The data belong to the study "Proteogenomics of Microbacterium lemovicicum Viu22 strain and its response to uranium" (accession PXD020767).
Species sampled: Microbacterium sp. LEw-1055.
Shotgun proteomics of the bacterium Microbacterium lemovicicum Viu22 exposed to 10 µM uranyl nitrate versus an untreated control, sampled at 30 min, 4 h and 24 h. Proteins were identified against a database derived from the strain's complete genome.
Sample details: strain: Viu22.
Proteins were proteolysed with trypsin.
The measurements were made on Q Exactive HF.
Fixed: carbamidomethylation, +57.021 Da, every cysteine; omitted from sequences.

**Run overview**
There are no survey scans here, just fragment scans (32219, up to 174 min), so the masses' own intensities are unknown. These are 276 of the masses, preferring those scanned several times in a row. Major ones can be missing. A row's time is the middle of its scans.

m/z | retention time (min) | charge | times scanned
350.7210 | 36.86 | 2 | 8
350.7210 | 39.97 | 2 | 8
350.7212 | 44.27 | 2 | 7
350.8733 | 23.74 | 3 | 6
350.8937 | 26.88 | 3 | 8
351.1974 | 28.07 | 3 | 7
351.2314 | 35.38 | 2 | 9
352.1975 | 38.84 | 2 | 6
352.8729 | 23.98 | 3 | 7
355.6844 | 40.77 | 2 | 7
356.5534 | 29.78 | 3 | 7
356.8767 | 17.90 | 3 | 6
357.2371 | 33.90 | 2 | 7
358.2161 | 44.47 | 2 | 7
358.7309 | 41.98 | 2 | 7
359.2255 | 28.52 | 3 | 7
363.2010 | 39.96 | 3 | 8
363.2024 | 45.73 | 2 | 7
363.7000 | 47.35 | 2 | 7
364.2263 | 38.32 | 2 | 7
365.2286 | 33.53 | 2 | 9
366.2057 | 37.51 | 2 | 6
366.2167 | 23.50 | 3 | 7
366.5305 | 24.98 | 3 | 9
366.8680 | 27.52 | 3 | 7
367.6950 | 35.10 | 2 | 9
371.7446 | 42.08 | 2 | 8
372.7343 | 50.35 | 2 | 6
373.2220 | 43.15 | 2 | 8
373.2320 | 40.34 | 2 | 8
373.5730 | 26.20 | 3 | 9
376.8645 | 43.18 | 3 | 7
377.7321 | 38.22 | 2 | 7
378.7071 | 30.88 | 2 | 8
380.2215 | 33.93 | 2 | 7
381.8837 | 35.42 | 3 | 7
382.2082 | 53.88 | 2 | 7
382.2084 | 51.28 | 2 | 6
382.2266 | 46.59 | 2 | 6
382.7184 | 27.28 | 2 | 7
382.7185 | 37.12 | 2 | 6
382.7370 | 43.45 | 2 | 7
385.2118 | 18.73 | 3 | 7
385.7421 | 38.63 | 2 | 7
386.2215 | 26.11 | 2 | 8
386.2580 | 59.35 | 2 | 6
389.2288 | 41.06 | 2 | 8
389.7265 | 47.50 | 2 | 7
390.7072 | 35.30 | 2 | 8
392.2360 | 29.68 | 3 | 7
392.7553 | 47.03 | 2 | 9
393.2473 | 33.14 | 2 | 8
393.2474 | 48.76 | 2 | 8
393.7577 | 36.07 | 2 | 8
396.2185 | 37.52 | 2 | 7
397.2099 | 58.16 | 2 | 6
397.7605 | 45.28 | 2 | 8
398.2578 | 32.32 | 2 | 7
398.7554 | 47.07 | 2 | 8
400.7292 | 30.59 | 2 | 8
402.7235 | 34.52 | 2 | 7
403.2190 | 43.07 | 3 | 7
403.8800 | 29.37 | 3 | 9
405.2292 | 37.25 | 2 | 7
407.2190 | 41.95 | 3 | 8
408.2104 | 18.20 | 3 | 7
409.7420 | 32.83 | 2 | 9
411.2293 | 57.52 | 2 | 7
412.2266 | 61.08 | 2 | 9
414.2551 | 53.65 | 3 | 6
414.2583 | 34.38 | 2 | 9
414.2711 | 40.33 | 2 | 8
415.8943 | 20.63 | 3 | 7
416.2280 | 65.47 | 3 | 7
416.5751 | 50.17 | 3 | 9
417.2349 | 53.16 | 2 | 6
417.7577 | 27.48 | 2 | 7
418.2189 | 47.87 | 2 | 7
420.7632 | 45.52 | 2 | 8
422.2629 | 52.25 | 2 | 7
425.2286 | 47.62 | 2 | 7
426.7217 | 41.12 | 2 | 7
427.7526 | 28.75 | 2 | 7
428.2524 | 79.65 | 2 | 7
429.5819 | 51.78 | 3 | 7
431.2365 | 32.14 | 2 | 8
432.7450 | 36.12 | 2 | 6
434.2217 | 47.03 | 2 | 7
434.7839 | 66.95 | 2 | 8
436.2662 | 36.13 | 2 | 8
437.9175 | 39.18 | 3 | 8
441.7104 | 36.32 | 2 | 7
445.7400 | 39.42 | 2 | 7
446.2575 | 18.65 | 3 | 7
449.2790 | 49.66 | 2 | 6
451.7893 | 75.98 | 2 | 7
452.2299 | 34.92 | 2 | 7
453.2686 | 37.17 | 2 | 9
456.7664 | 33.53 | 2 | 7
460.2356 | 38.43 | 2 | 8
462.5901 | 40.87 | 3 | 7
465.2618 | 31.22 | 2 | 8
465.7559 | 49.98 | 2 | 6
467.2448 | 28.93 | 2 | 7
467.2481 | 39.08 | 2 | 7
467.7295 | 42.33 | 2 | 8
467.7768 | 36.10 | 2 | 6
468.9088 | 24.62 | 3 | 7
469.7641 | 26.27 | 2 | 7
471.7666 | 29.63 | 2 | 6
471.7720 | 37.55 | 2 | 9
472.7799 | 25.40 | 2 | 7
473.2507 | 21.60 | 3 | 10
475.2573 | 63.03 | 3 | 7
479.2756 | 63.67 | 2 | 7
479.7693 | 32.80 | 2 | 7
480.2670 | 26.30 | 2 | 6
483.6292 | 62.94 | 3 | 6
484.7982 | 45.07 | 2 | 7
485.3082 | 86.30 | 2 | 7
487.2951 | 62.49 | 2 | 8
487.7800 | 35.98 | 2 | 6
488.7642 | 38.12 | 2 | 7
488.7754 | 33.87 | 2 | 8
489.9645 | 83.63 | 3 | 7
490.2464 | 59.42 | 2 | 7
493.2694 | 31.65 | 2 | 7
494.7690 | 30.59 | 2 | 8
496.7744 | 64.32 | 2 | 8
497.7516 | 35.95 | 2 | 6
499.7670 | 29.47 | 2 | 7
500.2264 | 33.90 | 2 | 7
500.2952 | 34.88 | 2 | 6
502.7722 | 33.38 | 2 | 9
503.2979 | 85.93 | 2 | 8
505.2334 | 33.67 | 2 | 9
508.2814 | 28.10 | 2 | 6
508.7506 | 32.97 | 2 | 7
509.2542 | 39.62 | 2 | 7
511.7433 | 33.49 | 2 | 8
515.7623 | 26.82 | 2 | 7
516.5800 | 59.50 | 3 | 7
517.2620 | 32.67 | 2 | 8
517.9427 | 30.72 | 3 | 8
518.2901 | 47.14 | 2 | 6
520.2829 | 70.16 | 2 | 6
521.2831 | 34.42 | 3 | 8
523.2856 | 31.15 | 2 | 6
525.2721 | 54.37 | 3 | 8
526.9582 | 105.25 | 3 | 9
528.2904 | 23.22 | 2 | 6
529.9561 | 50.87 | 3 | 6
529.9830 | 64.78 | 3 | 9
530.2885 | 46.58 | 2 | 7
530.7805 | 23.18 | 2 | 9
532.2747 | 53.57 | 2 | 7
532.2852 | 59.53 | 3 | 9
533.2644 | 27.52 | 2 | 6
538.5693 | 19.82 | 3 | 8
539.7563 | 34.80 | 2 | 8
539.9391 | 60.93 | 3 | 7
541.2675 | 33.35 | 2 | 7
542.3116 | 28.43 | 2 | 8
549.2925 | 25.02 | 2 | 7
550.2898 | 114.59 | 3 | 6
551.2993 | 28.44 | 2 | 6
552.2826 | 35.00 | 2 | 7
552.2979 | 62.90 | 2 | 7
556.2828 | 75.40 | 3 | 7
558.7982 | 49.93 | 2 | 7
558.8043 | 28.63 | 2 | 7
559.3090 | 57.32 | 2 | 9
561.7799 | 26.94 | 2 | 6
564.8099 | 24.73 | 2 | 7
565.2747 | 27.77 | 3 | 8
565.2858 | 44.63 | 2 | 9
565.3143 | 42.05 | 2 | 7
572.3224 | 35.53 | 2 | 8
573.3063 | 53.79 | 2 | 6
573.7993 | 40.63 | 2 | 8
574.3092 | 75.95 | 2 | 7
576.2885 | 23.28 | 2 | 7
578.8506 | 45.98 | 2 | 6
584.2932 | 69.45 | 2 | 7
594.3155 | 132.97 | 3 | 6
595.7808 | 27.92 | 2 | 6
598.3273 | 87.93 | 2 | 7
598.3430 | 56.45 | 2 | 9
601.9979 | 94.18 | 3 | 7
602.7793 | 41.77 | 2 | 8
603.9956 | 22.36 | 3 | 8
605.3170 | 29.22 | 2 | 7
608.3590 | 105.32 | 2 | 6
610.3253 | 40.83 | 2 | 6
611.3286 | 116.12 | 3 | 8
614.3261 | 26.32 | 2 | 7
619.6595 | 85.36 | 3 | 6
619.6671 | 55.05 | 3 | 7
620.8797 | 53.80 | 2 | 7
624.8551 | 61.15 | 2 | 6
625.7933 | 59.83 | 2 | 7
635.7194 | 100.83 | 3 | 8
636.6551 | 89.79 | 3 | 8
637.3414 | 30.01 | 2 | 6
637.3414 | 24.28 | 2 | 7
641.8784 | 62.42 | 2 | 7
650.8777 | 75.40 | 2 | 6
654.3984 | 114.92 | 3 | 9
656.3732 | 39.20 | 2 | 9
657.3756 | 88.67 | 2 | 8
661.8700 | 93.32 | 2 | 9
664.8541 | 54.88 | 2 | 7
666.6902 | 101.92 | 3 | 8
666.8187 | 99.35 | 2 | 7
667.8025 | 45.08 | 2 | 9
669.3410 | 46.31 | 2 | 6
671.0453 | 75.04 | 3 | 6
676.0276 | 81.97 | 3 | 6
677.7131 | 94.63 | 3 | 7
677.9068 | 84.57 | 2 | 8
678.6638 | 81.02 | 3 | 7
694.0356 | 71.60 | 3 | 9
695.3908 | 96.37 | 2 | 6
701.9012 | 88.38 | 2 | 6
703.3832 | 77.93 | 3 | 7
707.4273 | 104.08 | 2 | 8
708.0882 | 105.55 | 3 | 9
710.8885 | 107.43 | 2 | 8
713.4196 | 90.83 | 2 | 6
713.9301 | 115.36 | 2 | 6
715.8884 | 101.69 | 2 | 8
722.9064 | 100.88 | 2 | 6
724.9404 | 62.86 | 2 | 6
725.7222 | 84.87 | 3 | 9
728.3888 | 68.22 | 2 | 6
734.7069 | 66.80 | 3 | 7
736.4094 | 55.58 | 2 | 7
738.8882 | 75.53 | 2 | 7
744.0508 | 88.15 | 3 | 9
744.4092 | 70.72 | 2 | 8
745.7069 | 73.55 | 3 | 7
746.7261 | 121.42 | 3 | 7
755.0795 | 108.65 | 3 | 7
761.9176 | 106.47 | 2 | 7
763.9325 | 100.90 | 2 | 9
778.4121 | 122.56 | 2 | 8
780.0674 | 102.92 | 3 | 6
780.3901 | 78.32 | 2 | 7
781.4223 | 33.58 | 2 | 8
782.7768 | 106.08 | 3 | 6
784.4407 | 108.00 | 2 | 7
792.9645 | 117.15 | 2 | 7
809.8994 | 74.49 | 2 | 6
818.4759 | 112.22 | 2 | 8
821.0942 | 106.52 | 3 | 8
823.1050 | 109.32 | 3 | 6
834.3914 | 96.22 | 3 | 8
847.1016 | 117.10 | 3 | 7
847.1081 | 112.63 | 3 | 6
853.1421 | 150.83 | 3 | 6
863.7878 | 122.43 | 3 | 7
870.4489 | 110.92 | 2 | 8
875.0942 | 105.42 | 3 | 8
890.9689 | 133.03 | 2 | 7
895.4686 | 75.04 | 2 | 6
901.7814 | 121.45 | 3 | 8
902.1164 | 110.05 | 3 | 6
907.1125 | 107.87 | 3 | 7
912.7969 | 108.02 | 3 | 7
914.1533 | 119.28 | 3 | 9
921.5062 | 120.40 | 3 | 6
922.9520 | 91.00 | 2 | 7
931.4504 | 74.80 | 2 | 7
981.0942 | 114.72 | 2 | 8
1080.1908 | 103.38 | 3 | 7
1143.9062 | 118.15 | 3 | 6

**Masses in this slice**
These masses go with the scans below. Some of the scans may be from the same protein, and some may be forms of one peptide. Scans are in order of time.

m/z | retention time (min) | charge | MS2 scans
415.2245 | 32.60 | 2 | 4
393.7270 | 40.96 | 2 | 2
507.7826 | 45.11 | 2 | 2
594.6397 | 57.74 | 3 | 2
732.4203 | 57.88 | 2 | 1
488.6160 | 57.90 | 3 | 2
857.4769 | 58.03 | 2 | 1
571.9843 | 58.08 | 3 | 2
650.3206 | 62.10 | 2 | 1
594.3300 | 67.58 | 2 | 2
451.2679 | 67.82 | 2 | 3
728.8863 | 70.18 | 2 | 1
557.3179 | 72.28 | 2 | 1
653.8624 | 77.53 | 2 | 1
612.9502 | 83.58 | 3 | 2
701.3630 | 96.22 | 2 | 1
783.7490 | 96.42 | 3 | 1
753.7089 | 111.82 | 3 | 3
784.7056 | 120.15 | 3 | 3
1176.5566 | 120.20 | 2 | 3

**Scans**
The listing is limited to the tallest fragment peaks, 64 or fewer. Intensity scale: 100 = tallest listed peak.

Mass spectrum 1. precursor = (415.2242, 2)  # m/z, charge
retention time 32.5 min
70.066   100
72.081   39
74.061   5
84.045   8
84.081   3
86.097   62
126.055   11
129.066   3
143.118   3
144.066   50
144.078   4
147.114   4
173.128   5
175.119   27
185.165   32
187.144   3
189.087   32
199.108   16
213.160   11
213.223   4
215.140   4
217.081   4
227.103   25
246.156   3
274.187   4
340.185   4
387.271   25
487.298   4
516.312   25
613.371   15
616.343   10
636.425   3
Annotated peaks: 70.066 immonium P, 72.081 immonium V, 74.061 immonium T, 84.045 immonium E-H2O, 86.097 immonium L/I, 175.119 y1, 185.165 internal IV-CO, 189.087 a2, 199.108 internal TP, 213.160 internal IV, 217.081 b2, 227.103 internal PE, 274.187 y2, 340.185 internal PEI, 387.271 y3, 516.312 y4, 613.371 y5
Proposed peptide: DTPEIVR 98%

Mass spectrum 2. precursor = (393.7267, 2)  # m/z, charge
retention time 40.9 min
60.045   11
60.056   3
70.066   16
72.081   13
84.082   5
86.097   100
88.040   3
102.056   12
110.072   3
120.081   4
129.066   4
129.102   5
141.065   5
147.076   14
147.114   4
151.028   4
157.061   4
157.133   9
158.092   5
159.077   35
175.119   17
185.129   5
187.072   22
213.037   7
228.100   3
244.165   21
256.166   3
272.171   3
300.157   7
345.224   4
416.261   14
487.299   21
Annotated peaks: 86.097 immonium L/I, 88.040 a1, 129.066 internal AG, 157.133 internal AL-CO, 158.092 y1-NH3, 159.077 a2, 175.119 y1, 185.129 internal AL, 187.072 b2, 256.166 internal ALA, 300.157 b3, 345.224 y3, 416.261 y4, 487.299 y5
Proposed peptide: DALAAGLR 99%

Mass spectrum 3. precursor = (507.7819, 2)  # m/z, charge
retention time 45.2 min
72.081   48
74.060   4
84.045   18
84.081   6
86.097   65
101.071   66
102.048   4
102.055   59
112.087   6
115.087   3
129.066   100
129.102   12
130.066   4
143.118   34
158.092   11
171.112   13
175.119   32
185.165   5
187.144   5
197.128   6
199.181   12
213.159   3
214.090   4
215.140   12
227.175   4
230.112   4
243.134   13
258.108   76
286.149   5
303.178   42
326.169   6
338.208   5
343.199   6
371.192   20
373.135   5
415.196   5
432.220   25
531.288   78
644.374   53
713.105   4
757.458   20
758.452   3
Annotated peaks: 72.081 immonium V, 84.045 immonium E-H2O, 86.097 immonium L/I, 101.071 a2, 102.055 immonium E, 112.087 immonium R-NH3, 129.066 b2, 158.092 y1-NH3, 175.119 y1, 185.165 internal IV-CO, 199.181 internal LI-CO, 213.159 internal IV, 215.140 internal EL-CO, 227.175 internal LI, 230.112 a3, 243.134 internal EL, 258.108 b3, 286.149 y3-NH3, 303.178 y3, 343.199 a4, 371.192 b4, 415.196 y4-NH3, 432.220 y4, 531.288 y5, 644.374 y6, 757.458 y7
Proposed peptide: GAELIVEGAR 99%

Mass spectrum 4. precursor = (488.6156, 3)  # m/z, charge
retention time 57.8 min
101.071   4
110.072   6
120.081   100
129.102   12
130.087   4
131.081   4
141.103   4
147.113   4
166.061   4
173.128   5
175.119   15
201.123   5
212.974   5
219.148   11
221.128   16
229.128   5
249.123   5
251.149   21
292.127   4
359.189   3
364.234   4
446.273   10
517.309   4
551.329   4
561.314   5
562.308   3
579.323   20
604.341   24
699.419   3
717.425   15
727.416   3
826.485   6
Annotated peaks: 101.071 immonium Q, 110.072 immonium H, 175.119 y1, 229.128 y2-NH3, 251.149 b2, 364.234 b3, 446.273 y4, 517.309 y5, 551.329 a5, 561.314 b5-H2O, 579.323 b5, 604.341 y6, 699.419 y7-H2O, 717.425 y7
Proposed peptide: LHLSQPALSASLAR 99%
Source protein: LysR family transcriptional regulator (MTE01_26800, A0A4Y3QNA3, Microbacterium testaceum)

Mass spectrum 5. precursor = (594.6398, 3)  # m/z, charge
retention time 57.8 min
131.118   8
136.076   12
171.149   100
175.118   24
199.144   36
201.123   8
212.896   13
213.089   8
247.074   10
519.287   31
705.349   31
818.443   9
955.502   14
Annotated peaks: 171.149 a2, 175.118 y1, 199.144 b2, 201.123 internal IS, 519.287 y5, 705.349 y7, 955.502 y9
Proposed peptide: VVISPDTDHLADSVASR 90%

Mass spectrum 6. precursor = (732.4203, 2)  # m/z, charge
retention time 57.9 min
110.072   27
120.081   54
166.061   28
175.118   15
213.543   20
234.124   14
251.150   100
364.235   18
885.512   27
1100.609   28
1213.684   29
Same neutral mass as scan 4, in a different charge state and at about the same time. The peaks in common include that scan's b2, b3 and y1.
Annotated peaks: 110.072 immonium H, 175.118 y1, 251.150 b2, 364.235 b3, 885.512 y9, 1100.609 y11, 1213.684 y12
Proposed peptide: LHLSQPALSASLAR 90%
Source protein: LysR family transcriptional regulator (MTE01_26800, A0A4Y3QNA3, Microbacterium testaceum)

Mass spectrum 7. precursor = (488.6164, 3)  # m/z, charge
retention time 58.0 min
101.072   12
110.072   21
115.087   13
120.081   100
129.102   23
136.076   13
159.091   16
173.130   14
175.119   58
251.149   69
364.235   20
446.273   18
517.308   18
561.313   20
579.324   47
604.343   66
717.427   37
The same neutral mass as scan 6, at another charge and at about the same time. Recurring here: scan 6's b2, b3 and y1.
Annotated peaks: 101.072 immonium Q, 110.072 immonium H, 175.119 y1, 251.149 b2, 364.235 b3, 446.273 y4, 517.308 y5, 561.313 b5-H2O, 579.324 b5, 604.343 y6, 717.427 y7
Proposed peptide: LHLSQPALSASLAR 99%
Source protein: LysR family transcriptional regulator (MTE01_26800, A0A4Y3QNA3, Microbacterium testaceum)

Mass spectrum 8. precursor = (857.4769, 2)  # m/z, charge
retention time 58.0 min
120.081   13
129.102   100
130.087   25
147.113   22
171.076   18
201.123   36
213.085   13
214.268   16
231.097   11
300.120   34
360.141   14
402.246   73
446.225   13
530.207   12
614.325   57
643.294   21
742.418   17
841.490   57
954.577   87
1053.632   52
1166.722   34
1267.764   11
Annotated peaks: 171.076 b2-H2O, 213.085 internal PD, 231.097 internal TE, 300.120 b3-H2O, 360.141 internal TEE, 402.246 y4, 530.207 b5-H2O, 614.325 y6, 643.294 b6-H2O, 742.418 y7, 841.490 y8, 954.577 y9, 1053.632 y10, 1166.722 y11, 1267.764 y12
Proposed peptide: STEETLVLVKPDGVAR 99%

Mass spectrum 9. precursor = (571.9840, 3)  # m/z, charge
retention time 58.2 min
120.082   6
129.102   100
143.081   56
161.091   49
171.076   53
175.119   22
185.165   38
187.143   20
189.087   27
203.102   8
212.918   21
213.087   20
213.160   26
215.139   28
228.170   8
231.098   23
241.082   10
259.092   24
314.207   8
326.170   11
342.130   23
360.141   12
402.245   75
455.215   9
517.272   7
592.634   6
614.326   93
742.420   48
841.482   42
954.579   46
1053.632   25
The same neutral mass as scan 8, in a different charge state and at about the same time. Recurring here: that scan's y4, y6, y7, y8, y9 and y10.
Annotated peaks: 161.091 a2, 171.076 b2-H2O, 175.119 y1, 185.165 internal LV-CO, 187.143 internal TL-CO, 189.087 b2, 203.102 internal TE-CO, 213.087 internal PD, 213.160 internal LV, 215.139 internal TL, 228.170 internal VK, 231.098 internal TE, 241.082 internal EE-H2O, 259.092 internal EE, 314.207 internal TLV, 342.130 internal TEE-H2O, 360.141 internal TEE, 402.245 y4, 517.272 y5, 614.326 y6, 742.420 y7, 841.482 y8, 954.579 y9, 1053.632 y10
Proposed peptide: STEETLVLVKPDGVAR 99%

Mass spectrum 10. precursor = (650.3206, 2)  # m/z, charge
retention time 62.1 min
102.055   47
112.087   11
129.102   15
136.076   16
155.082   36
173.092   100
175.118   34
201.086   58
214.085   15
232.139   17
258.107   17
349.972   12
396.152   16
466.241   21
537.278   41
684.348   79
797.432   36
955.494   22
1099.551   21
Annotated peaks: 102.055 immonium E, 112.087 immonium R-NH3, 136.076 immonium Y, 173.092 a2, 175.118 y1, 201.086 b2, 232.139 y2, 258.107 b3, 466.241 y4, 537.278 y5, 684.348 y6, 797.432 y7, 955.494 y9, 1099.551 y11
Proposed peptide: AEGSGTIFAAYGR 99%

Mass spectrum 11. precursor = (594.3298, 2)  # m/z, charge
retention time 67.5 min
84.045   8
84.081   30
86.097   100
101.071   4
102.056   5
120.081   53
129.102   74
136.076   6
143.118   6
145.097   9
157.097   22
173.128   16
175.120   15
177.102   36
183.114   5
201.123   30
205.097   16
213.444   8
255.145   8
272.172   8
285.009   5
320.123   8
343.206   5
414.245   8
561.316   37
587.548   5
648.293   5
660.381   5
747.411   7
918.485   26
Annotated peaks: 86.097 immonium L/I, 120.081 immonium F, 129.102 a2, 157.097 b2, 175.120 y1, 255.145 y2-NH3, 272.172 y2, 343.206 y3, 414.245 y4, 561.316 y5, 660.381 y6, 747.411 y7, 918.485 y9
Proposed peptide: GVLGNSVFAAPR 99%

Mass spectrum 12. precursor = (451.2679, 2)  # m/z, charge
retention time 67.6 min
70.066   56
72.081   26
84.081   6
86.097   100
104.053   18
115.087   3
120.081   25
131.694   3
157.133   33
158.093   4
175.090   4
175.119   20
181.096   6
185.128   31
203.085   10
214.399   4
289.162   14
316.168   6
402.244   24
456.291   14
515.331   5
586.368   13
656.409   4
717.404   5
Annotated peaks: 86.097 immonium L/I, 104.053 immonium M, 157.133 a2, 158.093 y1-NH3, 175.090 internal AM-CO, 175.119 y1, 185.128 b2, 203.085 internal AM, 289.162 y3, 316.168 b3, 402.244 y4, 515.331 y5, 586.368 y6, 717.404 y7
Proposed peptide: LAMAILGGR 99%

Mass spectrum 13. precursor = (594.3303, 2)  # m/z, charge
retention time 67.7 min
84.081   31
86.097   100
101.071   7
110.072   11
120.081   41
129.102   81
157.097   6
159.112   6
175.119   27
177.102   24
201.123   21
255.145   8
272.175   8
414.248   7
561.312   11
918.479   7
Same precursor as scan 11 and at about the same time. Recurring here: that scan's b2, y1, y2, y4, y5 and y9.
Annotated peaks: 86.097 immonium L/I, 120.081 immonium F, 129.102 a2, 157.097 b2, 175.119 y1, 255.145 y2-NH3, 272.175 y2, 414.248 y4, 561.312 y5, 918.479 y9
Proposed peptide: GVLGNSVFAAPR 99%

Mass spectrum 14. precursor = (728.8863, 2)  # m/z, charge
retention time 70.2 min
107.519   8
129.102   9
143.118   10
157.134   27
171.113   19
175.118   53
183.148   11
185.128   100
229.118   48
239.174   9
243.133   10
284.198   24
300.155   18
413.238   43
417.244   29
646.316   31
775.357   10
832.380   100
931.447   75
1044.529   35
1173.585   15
Annotated peaks: 143.118 internal AV-CO, 157.134 a2, 171.113 internal AV, 175.118 y1, 185.128 b2, 229.118 internal VE, 243.133 internal EI, 284.198 b3, 300.155 internal AVE, 413.238 b4, 417.244 y3, 646.316 y6, 775.357 y7, 832.380 y8, 931.447 y9, 1044.529 y10, 1173.585 y11
Proposed peptide: IAVEIVGEGGDLER 99%

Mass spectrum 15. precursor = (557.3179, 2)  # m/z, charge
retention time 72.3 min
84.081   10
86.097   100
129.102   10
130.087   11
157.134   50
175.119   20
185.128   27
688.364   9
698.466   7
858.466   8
Annotated peaks: 86.097 immonium L/I, 157.134 a2, 175.119 y1, 185.128 b2, 688.364 y6, 858.466 y8
Proposed peptide: ALAGLEELAAR 90%

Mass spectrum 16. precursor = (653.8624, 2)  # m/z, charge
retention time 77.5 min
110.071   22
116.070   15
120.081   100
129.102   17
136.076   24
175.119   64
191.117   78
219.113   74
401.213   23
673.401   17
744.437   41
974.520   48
Annotated peaks: 120.081 immonium F, 175.119 y1, 191.117 a2, 219.113 b2, 673.401 y7, 744.437 y8, 974.520 y10
Proposed peptide: AFITEATALAAAR selected as M+1 90%

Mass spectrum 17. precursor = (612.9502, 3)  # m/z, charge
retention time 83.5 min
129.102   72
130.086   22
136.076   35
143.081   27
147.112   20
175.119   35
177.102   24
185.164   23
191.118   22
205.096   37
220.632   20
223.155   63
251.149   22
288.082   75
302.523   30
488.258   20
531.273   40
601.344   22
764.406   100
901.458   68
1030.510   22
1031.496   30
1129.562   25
Annotated peaks: 136.076 immonium Y, 143.081 b2, 175.119 y1, 177.102 internal FG-CO, 205.096 internal FG, 288.082 internal GDD, 488.258 y4, 601.344 y5, 764.406 y6, 901.458 y7, 1030.510 y8, 1129.562 y9
Proposed peptide: AAFGDDMVEHYLNQAR 99%

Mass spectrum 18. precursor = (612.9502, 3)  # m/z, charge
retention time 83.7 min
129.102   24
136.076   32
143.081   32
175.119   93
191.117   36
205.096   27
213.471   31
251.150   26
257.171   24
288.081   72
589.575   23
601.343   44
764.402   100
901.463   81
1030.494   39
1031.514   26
The same precursor as scan 17 and at about the same time. The peaks in common include scan 17's b2, y1, y5, y6, y7 and y8.
Annotated peaks: 136.076 immonium Y, 143.081 b2, 175.119 y1, 205.096 internal FG, 288.081 internal GDD, 601.343 y5, 764.402 y6, 901.463 y7, 1030.494 y8
Proposed peptide: AAFGDDMVEHYLNQAR 90%

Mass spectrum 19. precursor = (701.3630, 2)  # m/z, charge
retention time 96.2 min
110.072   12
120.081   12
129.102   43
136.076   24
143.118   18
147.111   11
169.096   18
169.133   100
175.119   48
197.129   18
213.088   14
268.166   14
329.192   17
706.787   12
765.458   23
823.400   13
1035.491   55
Annotated peaks: 120.081 immonium F, 143.118 a2, 175.119 y1, 268.166 b3, 329.192 y3, 1035.491 y9
Proposed peptide: GIPVPDFAFEPGR 90%

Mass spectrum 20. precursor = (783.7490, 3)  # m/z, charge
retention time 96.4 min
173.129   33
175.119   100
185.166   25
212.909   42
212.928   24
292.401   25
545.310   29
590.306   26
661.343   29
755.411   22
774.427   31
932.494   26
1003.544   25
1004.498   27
Annotated peaks: 175.119 y1, 185.166 a2, 590.306 y4, 661.343 y5, 774.427 y6, 932.494 y8
Proposed peptide: LVDEAHAAASGPLLASALATQWR selected as M+1 90%

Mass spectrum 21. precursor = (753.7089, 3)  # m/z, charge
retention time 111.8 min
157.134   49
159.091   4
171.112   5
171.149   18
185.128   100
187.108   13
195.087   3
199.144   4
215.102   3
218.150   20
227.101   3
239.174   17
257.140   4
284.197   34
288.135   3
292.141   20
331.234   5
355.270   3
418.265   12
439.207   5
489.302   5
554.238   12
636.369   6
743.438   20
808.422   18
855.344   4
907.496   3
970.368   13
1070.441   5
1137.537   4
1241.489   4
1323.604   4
Annotated peaks: 157.134 a2, 159.091 immonium W, 171.112 internal AV, 171.149 internal VV-CO, 185.128 b2, 187.108 internal DV-CO, 195.087 internal GH, 199.144 internal VV, 215.102 internal DV, 218.150 y2, 284.197 b3, 292.141 internal PGH, 331.234 y3, 418.265 y4, 439.207 internal PGHF, 489.302 y5, 554.238 internal PGHFD, 636.369 y6, 808.422 y8, 907.496 y9, 1137.537 y11, 1323.604 y12
Proposed peptide: LAVVPGHFDWDDVGDFASLAK 99%

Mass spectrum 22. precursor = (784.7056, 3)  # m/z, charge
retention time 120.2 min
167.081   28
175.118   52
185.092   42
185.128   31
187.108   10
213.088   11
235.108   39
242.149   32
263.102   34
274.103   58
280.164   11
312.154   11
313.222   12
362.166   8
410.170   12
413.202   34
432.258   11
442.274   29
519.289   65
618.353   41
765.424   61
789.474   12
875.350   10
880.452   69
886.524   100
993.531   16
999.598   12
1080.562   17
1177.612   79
Annotated peaks: 167.081 internal PS-H2O, 175.118 y1, 185.092 internal PS, 187.108 internal VS, 235.108 internal DF-CO, 263.102 internal DF, 274.103 b3, 410.170 internal DFF, 413.202 internal PSID, 432.258 y4, 519.289 y5, 618.353 y6, 765.424 y7, 880.452 y8, 993.531 y9, 1080.562 y10, 1177.612 y11
Proposed peptide: SADFFDVETYPSIDFVSTGVR 99%
Probable co-eluting peptide: LAGVADMGFDVLYLPPIHPIGR, charge 3, m/z 784.43; its peaks: 185.128 b2, 242.149 b3, 442.274 y4, 789.474 y7, 886.524 y8

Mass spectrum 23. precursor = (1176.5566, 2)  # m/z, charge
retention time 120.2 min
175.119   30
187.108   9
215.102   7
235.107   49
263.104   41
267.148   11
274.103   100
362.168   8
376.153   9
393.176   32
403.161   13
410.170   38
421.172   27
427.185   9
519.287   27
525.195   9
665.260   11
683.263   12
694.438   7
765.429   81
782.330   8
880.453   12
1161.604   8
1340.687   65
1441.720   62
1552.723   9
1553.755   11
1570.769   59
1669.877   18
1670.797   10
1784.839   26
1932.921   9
The same neutral mass as scan 22, at another charge and at about the same time. Recurring here: that scan's b3, y1, y5, y7 and y8.
Annotated peaks: 175.119 y1, 187.108 internal VS, 215.102 internal DV, 235.107 internal DF-CO, 263.104 internal DF, 274.103 b3, 362.168 internal FDV, 393.176 a4, 403.161 b4-H2O, 410.170 internal DFF, 421.172 b4, 519.287 y5, 525.195 internal DFFD, 665.260 b6-H2O, 683.263 b6, 765.429 y7, 782.330 b7, 880.453 y8, 1340.687 y12, 1441.720 y13, 1553.755 y14-NH3, 1570.769 y14, 1784.839 y16
Proposed peptide: SADFFDVETYPSIDFVSTGVR 99%

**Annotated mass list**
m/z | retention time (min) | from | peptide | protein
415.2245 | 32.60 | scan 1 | DTPEIVR | -
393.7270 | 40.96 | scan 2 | DALAAGLR | -
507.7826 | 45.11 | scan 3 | GAELIVEGAR | -
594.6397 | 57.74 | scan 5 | VVISPDTDHLADSVASR | -
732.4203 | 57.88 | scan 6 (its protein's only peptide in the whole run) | LHLSQPALSASLAR | LysR family transcriptional regulator (A0A4Y3QNA3) (rests on one peptide)
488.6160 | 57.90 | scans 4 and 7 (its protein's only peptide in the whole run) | LHLSQPALSASLAR | LysR family transcriptional regulator (A0A4Y3QNA3) (rests on one peptide)
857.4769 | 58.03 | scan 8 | STEETLVLVKPDGVAR | -
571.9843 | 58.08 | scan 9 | STEETLVLVKPDGVAR | -
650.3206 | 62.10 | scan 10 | AEGSGTIFAAYGR | -
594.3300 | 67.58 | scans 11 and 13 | GVLGNSVFAAPR | -
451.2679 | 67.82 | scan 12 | LAMAILGGR | -
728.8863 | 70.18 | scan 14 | IAVEIVGEGGDLER | -
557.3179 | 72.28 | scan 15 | ALAGLEELAAR | -
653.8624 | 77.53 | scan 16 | AFITEATALAAAR selected as M+1 | -
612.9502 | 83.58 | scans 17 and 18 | AAFGDDMVEHYLNQAR | -
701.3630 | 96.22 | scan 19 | GIPVPDFAFEPGR | -
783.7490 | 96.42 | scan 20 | LVDEAHAAASGPLLASALATQWR selected as M+1 | -
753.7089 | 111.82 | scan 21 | LAVVPGHFDWDDVGDFASLAK | -
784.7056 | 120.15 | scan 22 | SADFFDVETYPSIDFVSTGVR | -
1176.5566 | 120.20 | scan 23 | SADFFDVETYPSIDFVSTGVR | -